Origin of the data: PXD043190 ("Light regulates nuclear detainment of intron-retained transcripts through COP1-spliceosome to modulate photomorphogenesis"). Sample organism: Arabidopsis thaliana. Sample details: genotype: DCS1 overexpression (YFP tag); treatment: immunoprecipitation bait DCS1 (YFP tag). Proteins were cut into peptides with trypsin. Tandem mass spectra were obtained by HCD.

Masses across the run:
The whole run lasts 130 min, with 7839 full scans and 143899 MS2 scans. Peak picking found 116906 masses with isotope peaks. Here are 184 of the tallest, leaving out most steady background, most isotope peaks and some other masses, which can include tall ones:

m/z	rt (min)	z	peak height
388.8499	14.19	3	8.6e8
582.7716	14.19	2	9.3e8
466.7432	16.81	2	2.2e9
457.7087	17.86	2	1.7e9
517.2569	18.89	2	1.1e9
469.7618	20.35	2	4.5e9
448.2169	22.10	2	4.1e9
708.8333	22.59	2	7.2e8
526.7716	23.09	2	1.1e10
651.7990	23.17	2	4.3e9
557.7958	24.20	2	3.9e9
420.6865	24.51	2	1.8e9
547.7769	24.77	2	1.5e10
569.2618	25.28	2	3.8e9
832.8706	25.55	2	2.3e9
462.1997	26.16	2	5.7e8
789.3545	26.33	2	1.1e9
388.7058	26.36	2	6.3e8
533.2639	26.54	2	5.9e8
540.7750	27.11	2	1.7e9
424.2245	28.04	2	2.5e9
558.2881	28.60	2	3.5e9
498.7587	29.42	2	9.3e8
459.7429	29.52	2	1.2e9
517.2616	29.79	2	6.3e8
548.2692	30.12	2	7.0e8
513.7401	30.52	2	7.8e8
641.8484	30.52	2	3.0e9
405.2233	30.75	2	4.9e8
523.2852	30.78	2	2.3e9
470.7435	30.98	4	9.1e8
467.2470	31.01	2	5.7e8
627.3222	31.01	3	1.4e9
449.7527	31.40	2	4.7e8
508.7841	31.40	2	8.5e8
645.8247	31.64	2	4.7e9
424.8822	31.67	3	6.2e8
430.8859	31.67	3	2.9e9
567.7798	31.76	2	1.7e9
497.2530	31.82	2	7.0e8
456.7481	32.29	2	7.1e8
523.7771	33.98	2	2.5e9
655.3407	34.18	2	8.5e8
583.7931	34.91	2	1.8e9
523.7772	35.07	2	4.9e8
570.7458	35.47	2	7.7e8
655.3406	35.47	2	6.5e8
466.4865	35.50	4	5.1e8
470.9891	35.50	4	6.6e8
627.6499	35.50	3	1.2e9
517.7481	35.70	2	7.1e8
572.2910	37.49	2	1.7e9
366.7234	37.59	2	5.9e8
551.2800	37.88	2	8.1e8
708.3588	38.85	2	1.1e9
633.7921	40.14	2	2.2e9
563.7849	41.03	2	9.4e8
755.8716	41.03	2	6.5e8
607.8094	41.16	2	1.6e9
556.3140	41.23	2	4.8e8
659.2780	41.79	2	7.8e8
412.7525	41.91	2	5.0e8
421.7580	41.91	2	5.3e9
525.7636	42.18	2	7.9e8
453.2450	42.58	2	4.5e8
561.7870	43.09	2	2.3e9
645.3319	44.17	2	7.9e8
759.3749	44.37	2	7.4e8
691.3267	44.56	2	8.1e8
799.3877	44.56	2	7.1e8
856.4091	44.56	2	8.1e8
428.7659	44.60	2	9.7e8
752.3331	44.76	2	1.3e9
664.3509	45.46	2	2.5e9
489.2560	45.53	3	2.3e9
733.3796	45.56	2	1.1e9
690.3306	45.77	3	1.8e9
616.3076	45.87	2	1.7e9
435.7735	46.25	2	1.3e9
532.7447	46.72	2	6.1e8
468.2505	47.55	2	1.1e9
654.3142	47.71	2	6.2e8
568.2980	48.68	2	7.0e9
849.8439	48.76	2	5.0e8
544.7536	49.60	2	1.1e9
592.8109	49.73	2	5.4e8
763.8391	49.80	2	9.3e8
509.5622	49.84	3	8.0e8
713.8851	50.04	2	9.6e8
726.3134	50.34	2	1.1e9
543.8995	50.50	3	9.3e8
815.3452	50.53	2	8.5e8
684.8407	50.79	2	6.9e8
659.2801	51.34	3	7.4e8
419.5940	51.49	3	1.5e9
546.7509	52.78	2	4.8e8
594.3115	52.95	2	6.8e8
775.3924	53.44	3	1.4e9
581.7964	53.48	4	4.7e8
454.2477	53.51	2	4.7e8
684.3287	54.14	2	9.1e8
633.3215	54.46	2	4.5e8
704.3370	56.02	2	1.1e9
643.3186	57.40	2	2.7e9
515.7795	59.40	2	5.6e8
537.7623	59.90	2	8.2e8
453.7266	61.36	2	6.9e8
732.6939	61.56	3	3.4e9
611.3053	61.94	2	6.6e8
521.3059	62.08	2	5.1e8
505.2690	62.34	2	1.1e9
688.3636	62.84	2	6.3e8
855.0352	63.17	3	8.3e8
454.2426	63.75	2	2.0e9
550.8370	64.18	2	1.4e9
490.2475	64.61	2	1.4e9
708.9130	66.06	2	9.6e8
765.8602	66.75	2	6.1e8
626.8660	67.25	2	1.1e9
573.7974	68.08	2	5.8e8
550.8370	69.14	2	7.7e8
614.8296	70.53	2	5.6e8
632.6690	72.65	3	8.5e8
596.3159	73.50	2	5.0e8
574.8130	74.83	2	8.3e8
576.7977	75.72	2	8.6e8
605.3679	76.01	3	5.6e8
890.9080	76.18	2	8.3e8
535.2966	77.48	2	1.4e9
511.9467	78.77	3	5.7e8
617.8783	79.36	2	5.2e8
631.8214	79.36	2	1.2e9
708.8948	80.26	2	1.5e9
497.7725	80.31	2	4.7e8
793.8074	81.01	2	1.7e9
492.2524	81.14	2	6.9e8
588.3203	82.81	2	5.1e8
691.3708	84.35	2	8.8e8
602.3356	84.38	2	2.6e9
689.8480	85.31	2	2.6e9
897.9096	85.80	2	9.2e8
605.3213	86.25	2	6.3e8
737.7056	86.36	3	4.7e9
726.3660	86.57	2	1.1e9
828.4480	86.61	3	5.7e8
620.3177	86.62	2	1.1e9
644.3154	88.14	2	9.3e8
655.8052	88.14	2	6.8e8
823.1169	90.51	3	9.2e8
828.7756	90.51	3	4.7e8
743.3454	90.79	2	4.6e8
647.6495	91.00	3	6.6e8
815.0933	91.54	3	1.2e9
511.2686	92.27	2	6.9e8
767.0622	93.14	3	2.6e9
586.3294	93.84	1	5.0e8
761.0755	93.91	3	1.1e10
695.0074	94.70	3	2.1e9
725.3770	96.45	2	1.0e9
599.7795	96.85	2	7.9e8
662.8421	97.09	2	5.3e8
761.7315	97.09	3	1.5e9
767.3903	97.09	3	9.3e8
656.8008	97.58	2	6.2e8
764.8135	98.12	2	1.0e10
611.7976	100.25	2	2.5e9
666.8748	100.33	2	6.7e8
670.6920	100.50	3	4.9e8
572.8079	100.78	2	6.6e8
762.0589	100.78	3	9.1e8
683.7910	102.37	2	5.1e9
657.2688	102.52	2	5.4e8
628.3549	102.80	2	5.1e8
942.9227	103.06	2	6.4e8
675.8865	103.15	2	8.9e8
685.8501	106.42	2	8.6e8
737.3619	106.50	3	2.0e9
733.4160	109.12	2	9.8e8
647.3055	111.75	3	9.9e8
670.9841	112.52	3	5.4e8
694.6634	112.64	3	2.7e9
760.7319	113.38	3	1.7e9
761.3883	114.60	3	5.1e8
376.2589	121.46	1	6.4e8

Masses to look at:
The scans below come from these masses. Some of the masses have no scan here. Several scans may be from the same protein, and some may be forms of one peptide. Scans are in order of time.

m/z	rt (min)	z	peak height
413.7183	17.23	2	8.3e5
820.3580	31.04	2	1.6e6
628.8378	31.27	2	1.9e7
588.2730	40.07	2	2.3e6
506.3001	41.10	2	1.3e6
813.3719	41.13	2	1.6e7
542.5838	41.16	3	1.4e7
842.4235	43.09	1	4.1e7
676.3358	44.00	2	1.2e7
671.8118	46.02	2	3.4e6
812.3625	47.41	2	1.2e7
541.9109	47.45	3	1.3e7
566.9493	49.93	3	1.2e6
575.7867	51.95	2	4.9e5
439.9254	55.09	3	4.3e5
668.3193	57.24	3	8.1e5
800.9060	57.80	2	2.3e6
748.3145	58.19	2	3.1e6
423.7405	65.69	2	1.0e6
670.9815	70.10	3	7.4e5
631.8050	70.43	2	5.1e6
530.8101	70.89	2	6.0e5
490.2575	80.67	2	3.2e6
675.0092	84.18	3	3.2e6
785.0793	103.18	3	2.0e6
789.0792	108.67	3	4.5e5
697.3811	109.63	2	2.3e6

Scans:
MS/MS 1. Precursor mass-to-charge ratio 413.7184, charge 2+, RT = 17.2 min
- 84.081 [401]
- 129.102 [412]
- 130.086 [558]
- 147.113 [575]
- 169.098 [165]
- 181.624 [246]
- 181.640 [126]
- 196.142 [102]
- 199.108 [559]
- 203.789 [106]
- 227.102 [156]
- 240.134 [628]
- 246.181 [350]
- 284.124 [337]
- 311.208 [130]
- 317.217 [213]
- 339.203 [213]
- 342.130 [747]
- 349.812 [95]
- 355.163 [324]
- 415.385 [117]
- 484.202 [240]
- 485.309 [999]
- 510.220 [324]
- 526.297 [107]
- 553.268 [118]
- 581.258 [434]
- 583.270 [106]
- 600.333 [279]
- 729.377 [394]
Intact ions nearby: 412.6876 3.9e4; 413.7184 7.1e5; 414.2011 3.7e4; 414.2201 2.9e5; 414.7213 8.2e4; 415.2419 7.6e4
Rank 1: PEDPAAVK - 0.99
Protein: Probable ATP synthase 24 kDa subunit, mitochondrial (At2g21870, Q9SJ12)
Fragment annotation: 84.081 is immonium K-NH3 | 129.102 is y1-H2O+ | 130.086 is y1-NH3+ | 147.113 is y1+ | 169.098 is PA internal | 199.108 is a2+ | 227.102 is b2+ | 240.134 is PAA internal | 246.181 is y2+ | 284.124 is DPA internal | 317.217 is y3+ | 339.203 is PAAV internal | 342.130 is b3+ | 355.163 is DPAA internal | 485.309 is y5+ | 510.220 is b5+ | 581.258 is b6+ | 600.333 is y6+ | 729.377 is y7+

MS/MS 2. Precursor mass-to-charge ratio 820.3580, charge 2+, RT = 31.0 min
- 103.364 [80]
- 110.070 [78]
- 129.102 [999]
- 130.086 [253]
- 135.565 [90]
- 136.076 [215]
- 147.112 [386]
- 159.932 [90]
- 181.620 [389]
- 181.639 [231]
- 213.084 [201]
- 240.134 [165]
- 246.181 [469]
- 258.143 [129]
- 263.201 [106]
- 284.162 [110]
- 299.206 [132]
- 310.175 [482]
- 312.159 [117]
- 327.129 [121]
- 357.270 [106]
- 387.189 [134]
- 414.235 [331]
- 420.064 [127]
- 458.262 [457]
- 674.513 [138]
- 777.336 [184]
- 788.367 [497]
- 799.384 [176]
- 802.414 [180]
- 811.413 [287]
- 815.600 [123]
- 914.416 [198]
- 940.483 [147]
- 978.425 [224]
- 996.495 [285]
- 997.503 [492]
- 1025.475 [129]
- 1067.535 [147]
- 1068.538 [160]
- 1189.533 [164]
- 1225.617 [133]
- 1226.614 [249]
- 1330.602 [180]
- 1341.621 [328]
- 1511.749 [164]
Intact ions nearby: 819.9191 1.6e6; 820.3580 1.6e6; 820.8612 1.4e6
Rank 1: KEEFQDEEM(ox)PDVK - 0.99
Protein: Probable ATP synthase 24 kDa subunit, mitochondrial (At2g21870, Q9SJ12)
Fragment annotation: 129.102 is y1-H2O+ | 130.086 is y1-NH3+ | 147.112 is y1+ | 240.134 is b2-H2O+ | 246.181 is y2+ | 258.143 is b2+ | 387.189 is b3+ | 458.262 is y4+ | 777.336 is b6+ | 788.367 is precursor-CH4SO++ | 799.384 is y7-CH4SO+ | 914.416 is y8-CH4SO+ | 978.425 is y8+ | 1189.533 is y10-CH4SO+

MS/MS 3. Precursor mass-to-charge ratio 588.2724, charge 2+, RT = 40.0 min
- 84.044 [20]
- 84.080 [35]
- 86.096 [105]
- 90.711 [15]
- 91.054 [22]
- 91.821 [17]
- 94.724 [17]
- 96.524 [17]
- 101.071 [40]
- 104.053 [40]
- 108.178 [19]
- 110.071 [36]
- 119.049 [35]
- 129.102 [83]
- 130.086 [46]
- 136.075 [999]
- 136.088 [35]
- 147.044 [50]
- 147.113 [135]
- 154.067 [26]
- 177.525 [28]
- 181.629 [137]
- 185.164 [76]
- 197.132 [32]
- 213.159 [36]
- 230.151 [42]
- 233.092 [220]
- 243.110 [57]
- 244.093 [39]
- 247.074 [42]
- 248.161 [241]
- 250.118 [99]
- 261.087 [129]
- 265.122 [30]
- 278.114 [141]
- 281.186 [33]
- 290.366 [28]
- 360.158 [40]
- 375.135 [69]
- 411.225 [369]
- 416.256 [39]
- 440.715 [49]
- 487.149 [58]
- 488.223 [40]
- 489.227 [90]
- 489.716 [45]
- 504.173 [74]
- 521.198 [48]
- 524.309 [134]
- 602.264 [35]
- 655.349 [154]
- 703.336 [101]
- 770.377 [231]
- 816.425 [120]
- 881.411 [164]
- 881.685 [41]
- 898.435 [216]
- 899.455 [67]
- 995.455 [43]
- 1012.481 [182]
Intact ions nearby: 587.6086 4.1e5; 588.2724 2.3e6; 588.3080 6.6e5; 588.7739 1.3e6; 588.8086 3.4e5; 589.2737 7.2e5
Rank 1: YNQDMIYTK - 0.99
Protein: Myosin-1 (VIII-1, Q9LHE9) (or a close relative)
Fragment annotation: 84.044 is immonium Q-NH3 | 84.080 is immonium K-NH3 | 86.096 is immonium L/I | 101.071 is immonium Q | 104.053 is immonium M | 129.102 is y1-H2O+ | 130.086 is y1-NH3+ | 136.075 is immonium Y | 147.113 is y1+ | 230.151 is y2-H2O+ | 243.110 is NQ internal | 244.093 is QD internal | 247.074 is DM internal | 248.161 is y2+ | 250.118 is a2+ | 261.087 is b2-NH3+ | 278.114 is b2+ | 360.158 is DMI internal | 375.135 is QDM internal | 411.225 is y3+ | 440.715 is y7-H2O++ | 504.173 is b4-NH3+ | 521.198 is b4+ | 524.309 is y4+ | 655.349 is y5+ | 770.377 is y6+ | 881.411 is y7-NH3+ | 898.435 is y7+ | 995.455 is y8-NH3+ | 1012.481 is y8+

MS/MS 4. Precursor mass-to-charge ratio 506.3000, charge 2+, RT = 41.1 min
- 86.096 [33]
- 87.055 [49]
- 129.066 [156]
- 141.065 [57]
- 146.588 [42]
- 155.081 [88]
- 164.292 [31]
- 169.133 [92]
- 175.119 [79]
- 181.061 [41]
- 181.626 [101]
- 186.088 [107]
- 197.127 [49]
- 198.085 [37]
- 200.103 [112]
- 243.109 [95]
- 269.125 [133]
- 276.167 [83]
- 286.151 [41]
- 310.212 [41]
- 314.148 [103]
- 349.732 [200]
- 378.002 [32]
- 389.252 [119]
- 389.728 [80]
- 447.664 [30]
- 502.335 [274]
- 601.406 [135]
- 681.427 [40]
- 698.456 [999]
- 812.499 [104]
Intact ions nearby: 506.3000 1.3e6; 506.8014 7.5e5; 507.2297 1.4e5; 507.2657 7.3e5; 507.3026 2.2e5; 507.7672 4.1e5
Rank 1: QGQPVLITR - 0.99
Protein: Mediator of RNA polymerase II transcription subunit 25 (MED25, Q7XYY2)
Fragment annotation: 86.096 is immonium L/I | 169.133 is PV-CO internal | 175.119 is y1+ | 186.088 is b2+ | 197.127 is PV internal | 276.167 is y2+ | 286.151 is a3+ | 310.212 is PVL internal | 314.148 is b3+ | 349.732 is y6++ | 389.252 is y3+ | 502.335 is y4+ | 601.406 is y5+ | 681.427 is y6-NH3+ | 698.456 is y6+

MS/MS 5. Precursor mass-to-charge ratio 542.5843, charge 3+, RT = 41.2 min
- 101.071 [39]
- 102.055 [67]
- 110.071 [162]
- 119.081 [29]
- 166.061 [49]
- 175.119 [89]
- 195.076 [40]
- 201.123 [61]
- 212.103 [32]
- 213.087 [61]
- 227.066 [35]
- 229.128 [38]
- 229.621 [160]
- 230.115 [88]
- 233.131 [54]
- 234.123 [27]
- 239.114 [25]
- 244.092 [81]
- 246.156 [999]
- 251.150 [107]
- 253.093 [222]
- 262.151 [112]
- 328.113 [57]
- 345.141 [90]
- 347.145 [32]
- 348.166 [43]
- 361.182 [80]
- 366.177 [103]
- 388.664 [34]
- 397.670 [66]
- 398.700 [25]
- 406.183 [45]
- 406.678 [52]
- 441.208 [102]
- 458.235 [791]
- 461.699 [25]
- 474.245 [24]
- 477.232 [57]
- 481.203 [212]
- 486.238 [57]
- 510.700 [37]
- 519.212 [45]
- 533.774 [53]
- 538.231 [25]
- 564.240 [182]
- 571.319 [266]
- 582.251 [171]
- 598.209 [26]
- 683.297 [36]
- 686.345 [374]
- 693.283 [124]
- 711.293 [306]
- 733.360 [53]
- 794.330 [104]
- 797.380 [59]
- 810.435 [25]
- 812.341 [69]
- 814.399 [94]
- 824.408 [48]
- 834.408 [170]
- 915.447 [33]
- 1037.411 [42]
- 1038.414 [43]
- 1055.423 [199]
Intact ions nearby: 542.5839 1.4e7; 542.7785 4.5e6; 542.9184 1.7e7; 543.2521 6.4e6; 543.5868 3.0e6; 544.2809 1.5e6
Rank 1: HDIDTETQDIPDAR - 0.99
Protein: Probable ATP synthase 24 kDa subunit, mitochondrial (At2g21870, Q9SJ12)
Fragment annotation: 101.071 is immonium Q | 102.055 is immonium E | 110.071 is immonium H | 175.119 is y1+ | 212.103 is TQ-H2O internal | 213.087 is PD internal | 229.128 is y2-NH3+ | 229.621 is y4++ | 230.115 is TQ internal | 244.092 is QD internal | 246.156 is y2+ | 253.093 is b2+ | 345.141 is TQD internal | 347.145 is b6-H2O++ | 348.166 is b3-H2O+ | 361.182 is y3+ | 366.177 is b3+ | 397.670 is b7-H2O++ | 398.700 is y7-H2O++ | 406.678 is b7++ | 441.208 is y4-NH3+ | 458.235 is y4+ | 461.699 is b8-H2O++ | 481.203 is b4+ | 519.212 is b9-H2O++ | 564.240 is b5-H2O+ | 571.319 is y5+ | 582.251 is b5+ | 683.297 is a6+ | 686.345 is y6+ | 693.283 is b6-H2O+ | 711.293 is b6+ | 794.330 is b7-H2O+ | 797.380 is y7-NH3+ | 812.341 is b7+ | 814.399 is y7+ | 915.447 is y8+ | 1037.411 is b9-H2O+ | 1038.414 is b9-H2O+ isotope | 1055.423 is b9+

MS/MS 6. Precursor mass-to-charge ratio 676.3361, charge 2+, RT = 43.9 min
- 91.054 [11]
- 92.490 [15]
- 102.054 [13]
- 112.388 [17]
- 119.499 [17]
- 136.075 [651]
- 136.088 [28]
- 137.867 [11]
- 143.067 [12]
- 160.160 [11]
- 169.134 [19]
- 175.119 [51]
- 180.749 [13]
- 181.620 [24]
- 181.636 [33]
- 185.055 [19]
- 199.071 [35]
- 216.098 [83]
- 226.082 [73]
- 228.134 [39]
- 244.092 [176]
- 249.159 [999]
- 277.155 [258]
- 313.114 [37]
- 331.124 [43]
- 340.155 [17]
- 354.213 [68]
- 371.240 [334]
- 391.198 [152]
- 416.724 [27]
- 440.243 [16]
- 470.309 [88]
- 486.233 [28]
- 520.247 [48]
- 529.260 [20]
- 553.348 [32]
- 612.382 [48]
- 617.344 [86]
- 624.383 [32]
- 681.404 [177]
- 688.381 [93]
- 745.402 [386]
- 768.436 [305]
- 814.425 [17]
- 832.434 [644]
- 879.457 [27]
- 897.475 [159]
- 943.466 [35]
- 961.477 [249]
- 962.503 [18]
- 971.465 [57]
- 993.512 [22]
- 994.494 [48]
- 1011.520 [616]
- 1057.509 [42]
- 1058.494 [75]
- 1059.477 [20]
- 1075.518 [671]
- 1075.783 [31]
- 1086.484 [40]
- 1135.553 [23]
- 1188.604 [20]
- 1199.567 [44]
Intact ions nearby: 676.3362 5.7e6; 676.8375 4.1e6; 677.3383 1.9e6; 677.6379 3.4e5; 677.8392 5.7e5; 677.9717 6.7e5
Rank 1: YINESGAM(ox)VPVR - 0.99
Protein: S-adenosylmethionine synthase 4 (METK4, Q9LUT2)
Fragment annotation: 102.054 is immonium E | 136.075 is immonium Y | 175.119 is y1+ | 216.098 is SGA internal | 226.082 is NE-H2O internal | 228.134 is IN internal | 244.092 is NE internal | 249.159 is a2+ | 277.155 is b2+ | 313.114 is NES-H2O internal | 331.124 is NES internal | 354.213 is y3-NH3+ | 371.240 is y3+ | 391.198 is b3+ | 416.724 is y8++ | 470.309 is y4+ | 529.260 is y10-H2O++ | 553.348 is y5-CH4SO+ | 617.344 is y5+ | 624.383 is y6-CH4SO+ | 681.404 is y7-CH4SO+ | 688.381 is y6+ | 745.402 is y7+ | 768.436 is y8-CH4SO+ | 814.425 is y8-H2O+ | 832.434 is y8+ | 897.475 is y9-CH4SO+ | 943.466 is y9-H2O+ | 961.477 is y9+ | 1011.520 is y10-CH4SO+ | 1057.509 is y10-H2O+ | 1058.494 is y10-NH3+ | 1075.518 is y10+ | 1188.604 is y11+

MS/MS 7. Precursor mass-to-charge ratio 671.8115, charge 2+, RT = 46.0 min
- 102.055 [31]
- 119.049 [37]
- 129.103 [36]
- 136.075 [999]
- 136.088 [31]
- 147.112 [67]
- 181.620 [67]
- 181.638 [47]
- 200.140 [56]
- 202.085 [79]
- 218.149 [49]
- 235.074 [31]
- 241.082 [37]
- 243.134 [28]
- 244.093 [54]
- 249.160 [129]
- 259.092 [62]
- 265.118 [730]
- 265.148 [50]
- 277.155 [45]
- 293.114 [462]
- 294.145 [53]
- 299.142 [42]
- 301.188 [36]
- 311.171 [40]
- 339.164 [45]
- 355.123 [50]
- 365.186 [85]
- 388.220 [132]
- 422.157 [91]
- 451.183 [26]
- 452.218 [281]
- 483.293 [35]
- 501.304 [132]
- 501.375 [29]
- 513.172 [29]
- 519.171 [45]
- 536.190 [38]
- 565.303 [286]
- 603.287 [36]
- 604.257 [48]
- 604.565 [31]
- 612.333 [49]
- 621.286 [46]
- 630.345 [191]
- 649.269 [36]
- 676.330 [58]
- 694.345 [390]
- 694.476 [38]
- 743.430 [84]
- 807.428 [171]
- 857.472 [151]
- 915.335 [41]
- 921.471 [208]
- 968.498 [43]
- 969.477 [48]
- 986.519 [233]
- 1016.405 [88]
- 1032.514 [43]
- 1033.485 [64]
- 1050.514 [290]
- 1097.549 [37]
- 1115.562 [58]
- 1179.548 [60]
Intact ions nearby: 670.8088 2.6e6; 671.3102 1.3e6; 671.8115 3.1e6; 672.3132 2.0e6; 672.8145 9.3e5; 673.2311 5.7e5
Rank 1: YEENLELSM(ox)AK - 0.99
Protein: Probable ATP synthase 24 kDa subunit, mitochondrial (At2g21870, Q9SJ12)
Fragment annotation: 102.055 is immonium E | 129.103 is y1-H2O+ | 136.075 is immonium Y | 147.112 is y1+ | 200.140 is y2-H2O+ | 218.149 is y2+ | 235.074 is SM(ox) internal | 241.082 is EE-H2O internal | 243.134 is LE internal | 244.093 is EN internal | 259.092 is EE internal | 265.118 is a2+ | 293.114 is b2+ | 301.188 is y3-CH4SO+ | 339.164 is y6-NH3++ | 365.186 is y3+ | 388.220 is y4-CH4SO+ | 422.157 is b3+ | 452.218 is y4+ | 501.304 is y5-CH4SO+ | 519.171 is b4-NH3+ | 565.303 is y5+ | 630.345 is y6-CH4SO+ | 676.330 is y6-H2O+ | 694.345 is y6+ | 743.430 is y7-CH4SO+ | 807.428 is y7+ | 857.472 is y8-CH4SO+ | 921.471 is y8+ | 986.519 is y9-CH4SO+ | 1033.485 is y9-NH3+ | 1050.514 is y9+ | 1115.562 is y10-CH4SO+ | 1179.548 is y10+

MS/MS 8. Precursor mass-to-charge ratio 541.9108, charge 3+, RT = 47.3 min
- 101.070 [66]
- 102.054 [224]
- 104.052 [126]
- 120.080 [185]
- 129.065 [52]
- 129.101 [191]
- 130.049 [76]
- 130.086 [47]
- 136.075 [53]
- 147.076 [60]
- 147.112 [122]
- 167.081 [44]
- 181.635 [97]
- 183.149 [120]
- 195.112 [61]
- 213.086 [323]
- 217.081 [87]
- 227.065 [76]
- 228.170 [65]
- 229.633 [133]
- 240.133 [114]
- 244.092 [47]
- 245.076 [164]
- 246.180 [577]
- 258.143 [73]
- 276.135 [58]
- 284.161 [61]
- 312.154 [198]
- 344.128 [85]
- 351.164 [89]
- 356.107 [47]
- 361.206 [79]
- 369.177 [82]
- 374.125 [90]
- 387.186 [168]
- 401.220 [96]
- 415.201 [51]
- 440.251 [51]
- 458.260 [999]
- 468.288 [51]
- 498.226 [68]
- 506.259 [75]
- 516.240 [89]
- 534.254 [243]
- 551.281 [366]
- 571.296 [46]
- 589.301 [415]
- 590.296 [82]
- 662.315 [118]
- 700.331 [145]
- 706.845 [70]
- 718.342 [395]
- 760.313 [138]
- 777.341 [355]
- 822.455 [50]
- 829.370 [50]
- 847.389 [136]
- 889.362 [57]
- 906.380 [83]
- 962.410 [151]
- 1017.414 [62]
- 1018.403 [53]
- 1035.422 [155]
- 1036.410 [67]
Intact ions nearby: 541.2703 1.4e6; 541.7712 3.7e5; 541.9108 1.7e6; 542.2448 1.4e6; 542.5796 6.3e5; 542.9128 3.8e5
Compared with scan 2, the neutral mass is about 15.99 Da lighter. The peaks in common include scan 2's b2+, b3+, b6+, y1+, y2+ and y4+.
Rank 1: KEEFQDEEMPDVK - 0.99
Protein: Probable ATP synthase 24 kDa subunit, mitochondrial (At2g21870, Q9SJ12)
Fragment annotation: 101.070 is immonium Q | 102.054 is immonium E | 104.052 is immonium M | 120.080 is immonium F | 129.101 is y1-H2O+ | 130.086 is y1-NH3+ | 147.112 is y1+ | 213.086 is PD internal | 217.081 is DE-CO internal | 227.065 is DE-H2O internal | 228.170 is y2-H2O+ | 229.633 is y4++ | 240.133 is b2-H2O+ | 244.092 is QD internal | 245.076 is DE internal | 246.180 is y2+ | 258.143 is b2+ | 276.135 is FQ internal | 312.154 is PDV internal | 344.128 is MPD internal | 351.164 is y6-NH3++ | 361.206 is y3+ | 369.177 is b3-H2O+ | 387.186 is b3+ | 440.251 is y4-H2O+ | 458.260 is y4+ | 506.259 is a4+ | 516.240 is b4-H2O+ | 534.254 is b4+ | 589.301 is y5+ | 662.315 is b5+ | 700.331 is y6-H2O+ | 718.342 is y6+ | 760.313 is b6-NH3+ | 777.341 is b6+ | 829.370 is y7-H2O+ | 847.389 is y7+ | 889.362 is b7-NH3+ | 906.380 is b7+ | 962.410 is y8+ | 1017.414 is b8-H2O+ | 1018.403 is b8-NH3+ | 1035.422 is b8+

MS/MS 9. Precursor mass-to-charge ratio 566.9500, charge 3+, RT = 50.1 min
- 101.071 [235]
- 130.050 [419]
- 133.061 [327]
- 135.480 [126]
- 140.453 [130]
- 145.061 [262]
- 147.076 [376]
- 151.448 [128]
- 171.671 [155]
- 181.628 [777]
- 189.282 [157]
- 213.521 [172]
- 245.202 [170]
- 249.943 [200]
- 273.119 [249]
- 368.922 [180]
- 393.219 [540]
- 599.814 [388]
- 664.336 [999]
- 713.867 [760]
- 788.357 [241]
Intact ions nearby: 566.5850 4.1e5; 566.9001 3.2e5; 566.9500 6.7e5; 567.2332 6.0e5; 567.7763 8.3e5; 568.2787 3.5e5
Rank 1: SGQVEANLDPDRELR - 0.90
Protein: Myosin-1 (VIII-1, Q9LHE9)
Fragment annotation: 101.071 is immonium Q | 145.061 is b2+ | 273.119 is b3+ | 393.219 is y6++ | 599.814 is y10++ | 664.336 is y11++ | 713.867 is y12++

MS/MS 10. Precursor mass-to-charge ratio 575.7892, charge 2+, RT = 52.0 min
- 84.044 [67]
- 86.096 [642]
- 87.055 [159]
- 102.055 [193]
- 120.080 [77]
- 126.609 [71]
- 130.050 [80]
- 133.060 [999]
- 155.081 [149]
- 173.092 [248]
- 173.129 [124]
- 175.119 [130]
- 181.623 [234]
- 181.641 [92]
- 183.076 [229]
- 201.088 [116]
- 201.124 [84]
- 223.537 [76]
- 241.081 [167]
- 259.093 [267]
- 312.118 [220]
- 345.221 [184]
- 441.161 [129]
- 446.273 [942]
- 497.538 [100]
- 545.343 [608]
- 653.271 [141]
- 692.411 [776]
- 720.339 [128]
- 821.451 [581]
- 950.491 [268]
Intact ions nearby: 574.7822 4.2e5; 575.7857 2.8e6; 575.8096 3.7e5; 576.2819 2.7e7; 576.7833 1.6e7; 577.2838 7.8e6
Rank 1: EAEEFVTAVR - 0.99
Protein: Exocyst subunit Exo70 family protein (AT9943_LOCUS22623, A0A7G2FNS0)
Fragment annotation: 84.044 is immonium E-H2O | 102.055 is a1+ | 120.080 is immonium F | 173.092 is a2+ | 173.129 is VT-CO internal | 175.119 is y1+ | 183.076 is b2-H2O+ | 201.088 is b2+ | 201.124 is VT internal | 241.081 is EE-H2O internal | 259.093 is EE internal | 312.118 is b3-H2O+ | 345.221 is y3+ | 441.161 is b4-H2O+ | 446.273 is y4+ | 545.343 is y5+ | 692.411 is y6+ | 821.451 is y7+ | 950.491 is y8+

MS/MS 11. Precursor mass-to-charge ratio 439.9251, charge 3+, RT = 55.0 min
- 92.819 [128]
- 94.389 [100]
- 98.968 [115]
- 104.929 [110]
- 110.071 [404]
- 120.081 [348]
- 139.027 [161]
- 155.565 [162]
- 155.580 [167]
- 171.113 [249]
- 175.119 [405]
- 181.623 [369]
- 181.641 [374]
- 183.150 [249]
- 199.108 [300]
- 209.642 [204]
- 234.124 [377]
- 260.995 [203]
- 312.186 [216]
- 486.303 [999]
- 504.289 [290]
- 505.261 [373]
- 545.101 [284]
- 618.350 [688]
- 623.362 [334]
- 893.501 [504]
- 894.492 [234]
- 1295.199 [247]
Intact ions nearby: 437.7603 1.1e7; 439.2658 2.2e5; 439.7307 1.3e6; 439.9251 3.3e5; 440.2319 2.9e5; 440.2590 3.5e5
Rank 1: TPIIGGGVHPLTR - 0.99
Protein: Exocyst subunit Exo70 family protein (AT9943_LOCUS22623, A0A7G2FNS0)
Fragment annotation: 110.071 is immonium H | 171.113 is a2+ | 175.119 is y1+ | 199.108 is b2+ | 486.303 is y4+ | 623.362 is y5+ | 893.501 is y9+

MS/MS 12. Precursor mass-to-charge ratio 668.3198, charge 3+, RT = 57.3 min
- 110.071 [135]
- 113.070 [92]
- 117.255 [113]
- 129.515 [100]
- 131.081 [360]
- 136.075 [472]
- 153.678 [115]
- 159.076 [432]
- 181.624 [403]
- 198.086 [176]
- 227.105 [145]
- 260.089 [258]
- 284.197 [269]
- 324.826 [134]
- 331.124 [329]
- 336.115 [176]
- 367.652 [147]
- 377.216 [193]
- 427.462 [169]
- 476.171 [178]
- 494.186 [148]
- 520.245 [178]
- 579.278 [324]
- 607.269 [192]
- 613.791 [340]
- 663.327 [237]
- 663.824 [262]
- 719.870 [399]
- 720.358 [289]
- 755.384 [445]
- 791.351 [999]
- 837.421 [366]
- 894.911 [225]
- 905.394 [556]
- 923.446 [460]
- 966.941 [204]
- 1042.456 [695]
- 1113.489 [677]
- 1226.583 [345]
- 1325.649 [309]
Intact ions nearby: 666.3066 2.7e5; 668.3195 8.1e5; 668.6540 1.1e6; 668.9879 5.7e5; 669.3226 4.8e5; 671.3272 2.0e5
Rank 1: ASGDYAIVIAHNPDSDTTR - 0.99
Protein: Large ribosomal subunit protein uL2z (RPL8A, P46286)
Fragment annotation: 110.071 is immonium H | 131.081 is a2+ | 136.075 is immonium Y | 159.076 is b2+ | 198.086 is b3-H2O+ | 260.089 is SGD internal | 284.197 is AIV internal | 331.124 is b4+ | 377.216 is y3+ | 476.171 is b5-H2O+ | 494.186 is b5+ | 579.278 is y5+ | 613.791 is y11++ | 663.327 is y12++ | 663.824 is y12++ isotope | 719.870 is y13++ | 755.384 is y14++ | 791.351 is y7+ | 905.394 is y8+ | 1042.456 is y9+ | 1113.489 is y10+ | 1226.583 is y11+ | 1325.649 is y12+

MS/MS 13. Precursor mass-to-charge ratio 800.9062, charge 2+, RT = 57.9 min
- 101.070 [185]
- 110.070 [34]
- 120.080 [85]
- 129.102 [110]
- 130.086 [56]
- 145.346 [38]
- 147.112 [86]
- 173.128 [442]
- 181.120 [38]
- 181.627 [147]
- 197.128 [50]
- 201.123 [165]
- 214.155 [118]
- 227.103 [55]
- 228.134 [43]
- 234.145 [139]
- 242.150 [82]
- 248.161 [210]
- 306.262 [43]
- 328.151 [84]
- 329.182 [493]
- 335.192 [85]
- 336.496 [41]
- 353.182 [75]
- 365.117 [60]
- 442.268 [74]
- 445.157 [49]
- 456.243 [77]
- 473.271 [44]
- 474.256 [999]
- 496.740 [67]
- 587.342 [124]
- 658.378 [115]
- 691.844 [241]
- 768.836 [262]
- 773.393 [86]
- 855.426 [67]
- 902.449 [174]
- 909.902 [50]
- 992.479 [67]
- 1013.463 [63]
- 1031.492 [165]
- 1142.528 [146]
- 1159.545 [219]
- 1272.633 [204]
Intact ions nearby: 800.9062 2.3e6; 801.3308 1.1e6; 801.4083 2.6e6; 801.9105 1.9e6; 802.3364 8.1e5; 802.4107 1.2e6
Rank 1: TVQIQEEDALPETK - 0.99
Protein: Probable pyridoxal 5'-phosphate synthase subunit PDX2 (PDX2, Q8LAD0)
Fragment annotation: 101.070 is immonium Q | 129.102 is y1-H2O+ | 130.086 is y1-NH3+ | 147.112 is y1+ | 173.128 is a2+ | 201.123 is b2+ | 214.155 is QI-CO internal | 227.103 is PE internal | 228.134 is VQ internal | 242.150 is QI internal | 248.161 is y2+ | 328.151 is PET internal | 329.182 is b3+ | 442.268 is b4+ | 445.157 is EEDA internal | 456.243 is y4-H2O+ | 474.256 is y4+ | 587.342 is y5+ | 658.378 is y6+ | 691.844 is y12-H2O++ | 902.449 is y8+ | 1031.492 is y9+ | 1142.528 is y10-NH3+ | 1159.545 is y10+ | 1272.633 is y11+

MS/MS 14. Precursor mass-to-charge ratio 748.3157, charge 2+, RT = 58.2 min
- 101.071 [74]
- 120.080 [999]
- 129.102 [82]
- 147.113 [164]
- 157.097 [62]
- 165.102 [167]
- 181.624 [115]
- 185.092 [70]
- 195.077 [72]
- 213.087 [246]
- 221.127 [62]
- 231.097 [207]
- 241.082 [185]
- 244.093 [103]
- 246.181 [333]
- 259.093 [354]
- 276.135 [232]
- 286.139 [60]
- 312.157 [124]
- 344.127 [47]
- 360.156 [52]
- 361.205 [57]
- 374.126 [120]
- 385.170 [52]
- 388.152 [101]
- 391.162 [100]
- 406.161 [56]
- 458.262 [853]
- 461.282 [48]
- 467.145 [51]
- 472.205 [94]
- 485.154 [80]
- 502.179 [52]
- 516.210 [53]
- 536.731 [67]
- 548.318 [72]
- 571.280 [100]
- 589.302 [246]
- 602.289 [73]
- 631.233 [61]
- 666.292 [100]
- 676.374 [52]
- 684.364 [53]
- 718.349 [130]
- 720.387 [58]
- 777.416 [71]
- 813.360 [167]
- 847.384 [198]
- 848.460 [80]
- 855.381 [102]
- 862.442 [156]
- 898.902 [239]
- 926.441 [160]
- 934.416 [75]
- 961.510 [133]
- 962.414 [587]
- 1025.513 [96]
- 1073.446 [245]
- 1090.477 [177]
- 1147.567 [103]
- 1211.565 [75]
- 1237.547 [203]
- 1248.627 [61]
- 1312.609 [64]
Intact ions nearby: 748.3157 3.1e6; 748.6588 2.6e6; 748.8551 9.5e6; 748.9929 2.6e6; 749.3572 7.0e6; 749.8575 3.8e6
Relative to scan 8, this peptide measures about 128.09 Da lighter. Shared peaks include that scan's y1+, y2+, y3+, y4+, y5+, y6+, y7+ and y8+. Shifted by that mass: scan 8's b3+ to 259.093 (b2+ here), b4+ to 406.161 (b3+ here).
Rank 1: EEFQDEEMPDVK - 0.99
Protein: Probable ATP synthase 24 kDa subunit, mitochondrial (At2g21870, Q9SJ12)
Fragment annotation: 101.071 is immonium Q | 120.080 is immonium F | 129.102 is y1-H2O+ | 147.113 is y1+ | 213.087 is PD internal | 231.097 is a2+ | 241.082 is b2-H2O+ | 244.093 is QD internal | 246.181 is y2+ | 259.093 is b2+ | 276.135 is FQ internal | 312.157 is PDV internal | 344.127 is MPD internal | 361.205 is y3+ | 388.152 is b3-H2O+ | 391.162 is FQD internal | 406.161 is b3+ | 458.262 is y4+ | 502.179 is QDEE internal | 516.210 is b4-H2O+ | 536.731 is y9-H2O++ | 589.302 is y5+ | 631.233 is b5-H2O+ | 718.349 is y6+ | 847.384 is y7+ | 962.414 is y8+ | 1073.446 is y9-NH3+ | 1090.477 is y9+ | 1237.547 is y10+
Probably mixed in: SPTGEVIFGGETM(ox)R (2+), giving 185.092 is b2+ | 286.139 is b3+ | 472.205 is b5+ | 666.292 is y6+ | 813.360 is y7+ | 926.441 is y8+ | 1025.513 is y9+

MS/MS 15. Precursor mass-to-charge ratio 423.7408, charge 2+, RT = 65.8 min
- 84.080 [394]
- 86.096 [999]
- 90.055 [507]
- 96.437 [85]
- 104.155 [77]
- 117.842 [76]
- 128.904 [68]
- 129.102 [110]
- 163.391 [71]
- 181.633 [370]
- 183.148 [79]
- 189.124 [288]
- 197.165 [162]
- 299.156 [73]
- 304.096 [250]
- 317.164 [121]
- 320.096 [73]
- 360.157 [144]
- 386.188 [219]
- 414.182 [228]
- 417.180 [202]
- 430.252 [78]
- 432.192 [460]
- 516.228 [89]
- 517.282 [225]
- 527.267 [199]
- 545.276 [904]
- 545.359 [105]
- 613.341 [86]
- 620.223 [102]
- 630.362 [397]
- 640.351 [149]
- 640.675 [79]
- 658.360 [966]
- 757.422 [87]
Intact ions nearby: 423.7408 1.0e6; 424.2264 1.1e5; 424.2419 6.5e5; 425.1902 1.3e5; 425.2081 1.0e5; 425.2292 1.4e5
Rank 1: KGMDLLVA - 0.99
Protein: Probable ATP synthase 24 kDa subunit, mitochondrial (At2g21870, Q9SJ12)
Fragment annotation: 84.080 is immonium K-NH3 | 86.096 is immonium L/I | 90.055 is y1+ | 189.124 is y2+ | 299.156 is b3-H2O+ | 304.096 is GMD internal | 317.164 is b3+ | 360.157 is MDL internal | 414.182 is b4-H2O+ | 417.180 is GMDL internal | 432.192 is b4+ | 517.282 is a5+ | 527.267 is b5-H2O+ | 545.276 is b5+ | 630.362 is a6+ | 640.351 is b6-H2O+ | 658.360 is b6+ | 757.422 is b7+

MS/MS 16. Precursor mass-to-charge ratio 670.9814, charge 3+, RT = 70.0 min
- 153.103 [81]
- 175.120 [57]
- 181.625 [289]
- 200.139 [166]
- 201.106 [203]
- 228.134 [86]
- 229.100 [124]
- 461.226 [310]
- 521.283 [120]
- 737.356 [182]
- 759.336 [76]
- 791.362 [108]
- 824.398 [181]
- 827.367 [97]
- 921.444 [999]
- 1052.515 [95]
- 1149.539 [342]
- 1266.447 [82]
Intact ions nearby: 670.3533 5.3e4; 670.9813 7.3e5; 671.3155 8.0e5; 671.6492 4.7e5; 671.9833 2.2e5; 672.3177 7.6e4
Rank 1: NLQTYNGAPMPSSEQAFR - 0.90
Protein: Polyadenylate-binding protein RBP45C (RBP45C, Q93W34)
Fragment annotation: 175.120 is y1+ | 200.139 is a2+ | 201.106 is PM-CO internal | 228.134 is b2+ | 229.100 is PM internal | 461.226 is y8++ | 521.283 is y4+ | 737.356 is y6+ | 791.362 is b7+ | 824.398 is y7+ | 921.444 is y8+ | 1149.539 is y10+

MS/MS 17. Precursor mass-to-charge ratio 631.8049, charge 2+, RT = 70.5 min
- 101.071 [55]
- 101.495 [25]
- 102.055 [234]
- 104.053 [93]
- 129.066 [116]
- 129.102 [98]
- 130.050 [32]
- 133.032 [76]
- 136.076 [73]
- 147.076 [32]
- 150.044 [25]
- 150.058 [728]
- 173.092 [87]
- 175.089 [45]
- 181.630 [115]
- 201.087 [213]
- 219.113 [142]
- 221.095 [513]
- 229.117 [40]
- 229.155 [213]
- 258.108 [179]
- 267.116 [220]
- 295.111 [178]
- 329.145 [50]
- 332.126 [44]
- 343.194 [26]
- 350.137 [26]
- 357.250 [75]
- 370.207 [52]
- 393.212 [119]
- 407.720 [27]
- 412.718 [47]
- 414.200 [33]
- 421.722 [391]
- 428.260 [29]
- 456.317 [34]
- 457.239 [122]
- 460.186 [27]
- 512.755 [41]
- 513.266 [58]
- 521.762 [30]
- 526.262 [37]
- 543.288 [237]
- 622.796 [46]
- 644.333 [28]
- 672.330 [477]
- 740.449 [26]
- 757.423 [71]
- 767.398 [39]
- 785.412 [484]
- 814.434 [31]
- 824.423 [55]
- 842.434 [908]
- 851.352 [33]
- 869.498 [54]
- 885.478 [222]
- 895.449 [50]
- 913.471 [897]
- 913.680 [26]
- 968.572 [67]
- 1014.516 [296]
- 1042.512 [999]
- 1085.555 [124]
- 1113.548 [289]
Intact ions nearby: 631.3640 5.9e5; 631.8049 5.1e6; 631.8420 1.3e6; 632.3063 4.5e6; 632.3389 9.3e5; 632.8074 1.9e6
Rank 1: RGLTDELGAEAM - 0.99
Protein: Probable ATP synthase 24 kDa subunit, mitochondrial (At2g21870, Q9SJ12)
Fragment annotation: 101.071 is GA-CO internal | 102.055 is immonium E | 104.053 is immonium M | 129.066 is GA internal | 150.058 is y1+ | 173.092 is AE-CO internal | 201.087 is AE internal | 221.095 is y2+ | 258.108 is GAE internal | 329.145 is GAEA internal | 332.126 is y3-H2O+ | 350.137 is y3+ | 393.212 is b7++ | 412.718 is b8-H2O++ | 421.722 is b8++ | 428.260 is b4+ | 457.239 is b9++ | 460.186 is y5-H2O+ | 512.755 is b10-H2O++ | 521.762 is b10++ | 526.262 is b5-NH3+ | 543.288 is b5+ | 622.796 is precursor-H2O++ | 644.333 is a6+ | 672.330 is b6+ | 757.423 is a7+ | 767.398 is b7-H2O+ | 785.412 is b7+ | 824.423 is b8-H2O+ | 842.434 is b8+ | 885.478 is a9+ | 913.471 is b9+ | 1014.516 is a10+ | 1042.512 is b10+ | 1085.555 is a11+ | 1113.548 is b11+

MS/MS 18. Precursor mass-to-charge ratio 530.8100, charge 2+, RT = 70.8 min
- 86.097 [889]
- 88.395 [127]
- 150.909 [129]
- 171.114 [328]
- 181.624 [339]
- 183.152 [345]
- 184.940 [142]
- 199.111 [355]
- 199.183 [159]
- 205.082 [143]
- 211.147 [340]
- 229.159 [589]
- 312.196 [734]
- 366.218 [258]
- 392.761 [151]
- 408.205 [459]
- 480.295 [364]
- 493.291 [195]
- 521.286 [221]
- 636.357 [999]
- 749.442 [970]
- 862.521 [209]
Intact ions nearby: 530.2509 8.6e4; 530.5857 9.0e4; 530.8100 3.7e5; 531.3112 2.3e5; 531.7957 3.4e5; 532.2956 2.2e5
Relative to scan 11, the neutral mass is about 257.15 Da lighter. Recurring here: that scan's b2+. Shifted by that mass: scan 11's y4+ to 229.159 (y2+ here), y5+ to 366.218 (y3+ here), y9+ to 636.357 (y7+ here).
Rank 1: TPIIGGGVHPL - 0.99
Protein: Exocyst subunit Exo70 family protein (AT9943_LOCUS22623, A0A7G2FNS0)
Fragment annotation: 86.097 is immonium L/I | 171.114 is a2+ | 199.111 is b2+ | 211.147 is y2-H2O+ | 229.159 is y2+ | 312.196 is b3+ | 366.218 is y3+ | 480.295 is y10++ | 636.357 is y7+ | 749.442 is y8+ | 862.521 is y9+

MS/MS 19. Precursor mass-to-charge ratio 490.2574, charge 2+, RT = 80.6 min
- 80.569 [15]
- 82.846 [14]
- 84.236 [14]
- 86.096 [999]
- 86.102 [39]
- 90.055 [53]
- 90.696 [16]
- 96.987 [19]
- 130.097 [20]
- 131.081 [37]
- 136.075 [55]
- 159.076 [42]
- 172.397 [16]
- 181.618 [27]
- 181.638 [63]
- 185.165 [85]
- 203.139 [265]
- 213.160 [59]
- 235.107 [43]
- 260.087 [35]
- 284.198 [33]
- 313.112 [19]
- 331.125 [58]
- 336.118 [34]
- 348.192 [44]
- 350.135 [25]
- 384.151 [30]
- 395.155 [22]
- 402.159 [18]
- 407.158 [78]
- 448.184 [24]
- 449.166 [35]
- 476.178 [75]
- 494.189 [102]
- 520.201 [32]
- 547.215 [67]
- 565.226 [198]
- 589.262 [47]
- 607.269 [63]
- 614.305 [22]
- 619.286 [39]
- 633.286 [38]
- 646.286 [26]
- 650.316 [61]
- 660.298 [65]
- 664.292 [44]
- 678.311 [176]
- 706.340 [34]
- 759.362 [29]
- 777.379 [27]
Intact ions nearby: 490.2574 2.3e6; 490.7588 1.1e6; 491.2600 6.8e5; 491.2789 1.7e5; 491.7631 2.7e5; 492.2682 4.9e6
Relative to scan 12, the neutral mass is about 1023.44 Da lighter. Shared peaks include that scan's b2+, b4+ and b5+. Moved by the same mass: scan 12's y10+ to 90.055 (y1+ here), y11+ to 203.139 (y2+ here).
Rank 1: ASGDYAIVIA - 0.99
Protein: Large ribosomal subunit protein uL2z (RPL8A, P46286) (or a close relative)
Fragment annotation: 86.096 is immonium L/I | 90.055 is y1+ | 131.081 is a2+ | 136.075 is immonium Y | 159.076 is b2+ | 185.165 is IV-CO internal | 203.139 is y2+ | 213.160 is IV internal | 235.107 is YA internal | 260.087 is SGD internal | 284.198 is y3-H2O+ | 313.112 is b4-H2O+ | 331.125 is b4+ | 336.118 is GDY internal | 348.192 is YAI internal | 350.135 is DYA internal | 407.158 is GDYA internal | 476.178 is b5-H2O+ | 494.189 is b5+ | 547.215 is b6-H2O+ | 565.226 is b6+ | 650.316 is a7+ | 660.298 is b7-H2O+ | 678.311 is b7+ | 759.362 is b8-H2O+ | 777.379 is b8+

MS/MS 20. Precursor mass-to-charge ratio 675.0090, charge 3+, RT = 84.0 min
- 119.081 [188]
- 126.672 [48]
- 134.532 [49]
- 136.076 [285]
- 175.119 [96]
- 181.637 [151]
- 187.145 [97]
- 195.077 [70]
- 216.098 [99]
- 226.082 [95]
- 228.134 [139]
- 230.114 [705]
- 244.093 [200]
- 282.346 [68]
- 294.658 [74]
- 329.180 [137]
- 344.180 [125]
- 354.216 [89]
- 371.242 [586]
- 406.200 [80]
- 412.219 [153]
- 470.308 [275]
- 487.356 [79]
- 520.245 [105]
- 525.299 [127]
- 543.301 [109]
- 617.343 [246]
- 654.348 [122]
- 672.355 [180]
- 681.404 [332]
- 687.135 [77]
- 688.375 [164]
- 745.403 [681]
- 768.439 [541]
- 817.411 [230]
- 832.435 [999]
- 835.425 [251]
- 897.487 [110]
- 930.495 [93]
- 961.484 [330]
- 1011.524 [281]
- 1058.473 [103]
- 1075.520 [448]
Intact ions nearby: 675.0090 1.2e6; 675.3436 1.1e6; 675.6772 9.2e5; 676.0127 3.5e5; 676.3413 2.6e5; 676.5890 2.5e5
Against scan 6, this peptide measures about 671.35 Da heavier. Shared peaks include that scan's y3+, y4+, y5+, y6+, y7+, y8+, y9+ and y10+.
Rank 1: TQVTIEYINESGAM(ox)VPVR - 0.99
Protein: S-adenosylmethionine synthase 4 (METK4, Q9LUT2)
Fragment annotation: 136.076 is immonium Y | 175.119 is y1+ | 216.098 is SGA internal | 226.082 is NE-H2O internal | 228.134 is QV internal | 230.114 is b2+ | 244.093 is NE internal | 329.180 is b3+ | 344.180 is TIE internal | 354.216 is y3-NH3+ | 371.242 is y3+ | 406.200 is IEY internal | 412.219 is b4-H2O+ | 470.308 is y4+ | 525.299 is b5-H2O+ | 617.343 is y5+ | 654.348 is b6-H2O+ | 672.355 is b6+ | 681.404 is y7-CH4SO+ | 688.375 is y6+ | 745.403 is y7+ | 768.439 is y8-CH4SO+ | 817.411 is b7-H2O+ | 832.435 is y8+ | 835.425 is b7+ | 930.495 is b8-H2O+ | 961.484 is y9+ | 1011.524 is y10-CH4SO+ | 1075.520 is y10+

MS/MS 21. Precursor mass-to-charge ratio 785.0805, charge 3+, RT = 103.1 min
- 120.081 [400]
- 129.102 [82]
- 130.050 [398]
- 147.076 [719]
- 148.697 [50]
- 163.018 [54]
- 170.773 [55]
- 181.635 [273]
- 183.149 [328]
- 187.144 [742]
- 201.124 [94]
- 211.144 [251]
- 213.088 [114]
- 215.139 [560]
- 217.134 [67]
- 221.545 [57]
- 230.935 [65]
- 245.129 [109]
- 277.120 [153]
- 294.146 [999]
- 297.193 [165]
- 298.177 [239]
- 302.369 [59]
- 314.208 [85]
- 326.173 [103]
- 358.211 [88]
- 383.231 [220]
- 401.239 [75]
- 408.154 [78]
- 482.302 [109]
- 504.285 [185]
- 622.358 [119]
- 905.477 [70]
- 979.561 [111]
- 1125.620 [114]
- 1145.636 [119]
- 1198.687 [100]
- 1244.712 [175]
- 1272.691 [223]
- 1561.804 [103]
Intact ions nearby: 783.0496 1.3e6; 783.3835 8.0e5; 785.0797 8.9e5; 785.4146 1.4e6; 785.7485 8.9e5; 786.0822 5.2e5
Rank 1: TIVSVGETSAGPEPAKPDLPIFQ - 0.90
Protein: Probable pyridoxal 5'-phosphate synthase subunit PDX2 (PDX2, Q8LAD0)
Fragment annotation: 120.081 is immonium F | 130.050 is y1-NH3+ | 147.076 is y1+ | 183.149 is LP-CO internal | 187.144 is a2+ | 211.144 is LP internal | 213.088 is PD internal | 215.139 is b2+ | 277.120 is y2-NH3+ | 294.146 is y2+ | 297.193 is PAK internal | 314.208 is b3+ | 326.173 is PDL internal | 358.211 is PIF internal | 383.231 is b4-H2O+ | 401.239 is b4+ | 482.302 is b5-H2O+ | 504.285 is y4+ | 622.358 is PAKPDL internal | 1125.620 is y10+

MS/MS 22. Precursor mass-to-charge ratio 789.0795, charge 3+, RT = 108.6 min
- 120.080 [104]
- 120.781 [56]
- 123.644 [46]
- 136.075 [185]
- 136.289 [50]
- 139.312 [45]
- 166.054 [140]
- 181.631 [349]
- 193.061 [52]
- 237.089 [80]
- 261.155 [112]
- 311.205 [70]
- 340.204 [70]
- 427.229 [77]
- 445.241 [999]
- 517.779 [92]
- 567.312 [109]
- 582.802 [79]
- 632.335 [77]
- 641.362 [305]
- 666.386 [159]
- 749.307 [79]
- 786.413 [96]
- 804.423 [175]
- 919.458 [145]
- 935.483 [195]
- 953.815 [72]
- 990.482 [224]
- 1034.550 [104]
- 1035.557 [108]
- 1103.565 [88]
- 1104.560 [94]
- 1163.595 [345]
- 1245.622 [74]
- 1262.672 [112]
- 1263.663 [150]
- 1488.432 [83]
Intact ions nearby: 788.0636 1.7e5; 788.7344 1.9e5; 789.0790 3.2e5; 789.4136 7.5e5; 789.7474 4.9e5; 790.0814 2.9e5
Rank 1: APAVLDVGPDVEVLADYPVPSNK - 0.99
Protein: Probable pyridoxal 5'-phosphate synthase subunit PDX2 (PDX2, Q8LAD0)
Fragment annotation: 136.075 is immonium Y | 261.155 is y2+ | 427.229 is y4-H2O+ | 445.241 is y4+ | 567.312 is b6+ | 641.362 is y6+ | 666.386 is b7+ | 786.413 is y7-H2O+ | 804.423 is y7+ | 919.458 is y8+ | 935.483 is b10+ | 990.482 is y9+ | 1034.550 is b11+ | 1035.557 is b11+ isotope | 1103.565 is y10+ | 1104.560 is y10+ isotope | 1163.595 is b12+ | 1262.672 is b13+

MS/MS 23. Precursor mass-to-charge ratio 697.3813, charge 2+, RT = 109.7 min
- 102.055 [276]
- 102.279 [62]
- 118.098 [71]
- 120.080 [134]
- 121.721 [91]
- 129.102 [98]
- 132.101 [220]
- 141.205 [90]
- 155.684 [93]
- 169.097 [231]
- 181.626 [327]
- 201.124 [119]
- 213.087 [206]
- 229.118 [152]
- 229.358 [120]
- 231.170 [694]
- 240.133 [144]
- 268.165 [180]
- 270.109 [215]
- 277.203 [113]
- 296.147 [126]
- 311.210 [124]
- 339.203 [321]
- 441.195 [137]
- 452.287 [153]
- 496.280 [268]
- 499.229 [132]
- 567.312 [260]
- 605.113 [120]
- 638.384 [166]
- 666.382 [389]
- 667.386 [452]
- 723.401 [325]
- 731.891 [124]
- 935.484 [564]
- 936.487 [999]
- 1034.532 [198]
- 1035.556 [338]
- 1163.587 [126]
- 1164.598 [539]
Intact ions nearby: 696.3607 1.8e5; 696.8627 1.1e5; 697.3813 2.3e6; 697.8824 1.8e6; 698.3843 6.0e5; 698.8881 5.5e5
Compared with scan 22, the neutral mass is about 971.47 Da lighter. Recurring here: scan 22's b6+, b7+, b10+ and b12+. Shifted by that mass: that scan's y10+ to 132.101 (y1+ here).
Rank 1: APAVLDVGPDVEVL - 0.99
Protein: Probable pyridoxal 5'-phosphate synthase subunit PDX2 (PDX2, Q8LAD0)
Fragment annotation: 102.055 is immonium E | 132.101 is y1+ | 169.097 is b2+ | 231.170 is y2+ | 240.133 is b3+ | 268.165 is PAV internal | 270.109 is GPD internal | 339.203 is b4+ | 441.195 is PDVE internal | 452.287 is b5+ | 567.312 is b6+ | 638.384 is a7+ | 666.382 is b7+ | 723.401 is b8+ | 935.484 is b10+ | 1163.587 is b12+

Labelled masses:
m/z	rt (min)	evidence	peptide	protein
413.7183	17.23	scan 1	PEDPAAVK	At2g21870
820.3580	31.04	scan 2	KEEFQDEEM(ox)PDVK	At2g21870
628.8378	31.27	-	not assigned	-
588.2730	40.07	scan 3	YNQDMIYTK	VIII-1 (or a close relative)
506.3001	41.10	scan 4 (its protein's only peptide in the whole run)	QGQPVLITR	MED25 (rests on one peptide)
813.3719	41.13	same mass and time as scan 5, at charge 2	HDIDTETQDIPDAR	At2g21870
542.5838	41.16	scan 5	HDIDTETQDIPDAR	At2g21870
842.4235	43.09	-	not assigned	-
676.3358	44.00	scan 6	YINESGAM(ox)VPVR	METK4
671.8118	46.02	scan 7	YEENLELSM(ox)AK	At2g21870
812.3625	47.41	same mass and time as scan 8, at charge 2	KEEFQDEEMPDVK	At2g21870
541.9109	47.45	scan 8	KEEFQDEEMPDVK	At2g21870
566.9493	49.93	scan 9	SGQVEANLDPDRELR	VIII-1
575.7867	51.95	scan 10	EAEEFVTAVR	Exocyst subunit Exo70 family protein (A0A7G2FNS0)
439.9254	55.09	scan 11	TPIIGGGVHPLTR	Exocyst subunit Exo70 family protein (A0A7G2FNS0)
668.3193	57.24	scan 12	ASGDYAIVIAHNPDSDTTR	RPL8A
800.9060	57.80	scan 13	TVQIQEEDALPETK	PDX2
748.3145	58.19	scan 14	EEFQDEEMPDVK	At2g21870
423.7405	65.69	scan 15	KGMDLLVA	At2g21870
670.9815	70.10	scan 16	NLQTYNGAPMPSSEQAFR	RBP45C
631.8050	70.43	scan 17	RGLTDELGAEAM	At2g21870
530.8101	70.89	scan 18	TPIIGGGVHPL	Exocyst subunit Exo70 family protein (A0A7G2FNS0)
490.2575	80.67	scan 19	ASGDYAIVIA	RPL8A (or a close relative)
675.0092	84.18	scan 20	TQVTIEYINESGAM(ox)VPVR	METK4
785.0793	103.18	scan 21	TIVSVGETSAGPEPAKPDLPIFQ	PDX2
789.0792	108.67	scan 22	APAVLDVGPDVEVLADYPVPSNK	PDX2
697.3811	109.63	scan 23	APAVLDVGPDVEVL	PDX2

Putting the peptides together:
- Scans 1, 2, 5, 7, 8, 14, 15 and 17: 7 peptides of Probable ATP synthase 24 kDa subunit, mitochondrial (At2g21870, Q9SJ12). These scans cover residues 74-81, 105-118, 131-142, 164-171, 190-200 and 220-232 of its 240 residues.
- Scans 3 and 9: 2 peptides of Myosin-1 (VIII-1, Q9LHE9). These scans cover residues 189-197 and 1100-1114 of its 1166 residues. 1 of the peptides could also come from a close relative.
- Scans 6 and 20: 2 peptides of S-adenosylmethionine synthase 4 (METK4, Q9LUT2). These scans cover residues 170-187 of its 393 residues.
- Scans 10, 11 and 18: 3 peptides of Exocyst subunit Exo70 family protein (AT9943_LOCUS22623, A0A7G2FNS0). These scans cover residues 60-69 and 355-367 of its 634 residues.
- Scans 12 and 19: 2 peptides of Large ribosomal subunit protein uL2z (RPL8A, P46286). These scans cover residues 129-147 of its 258 residues. 1 of the peptides could also come from a close relative.
- Scans 13, 21, 22 and 23: 4 peptides of Probable pyridoxal 5'-phosphate synthase subunit PDX2 (PDX2, Q8LAD0). These scans cover residues 144-166, 173-186 and 233-255 of its 255 residues.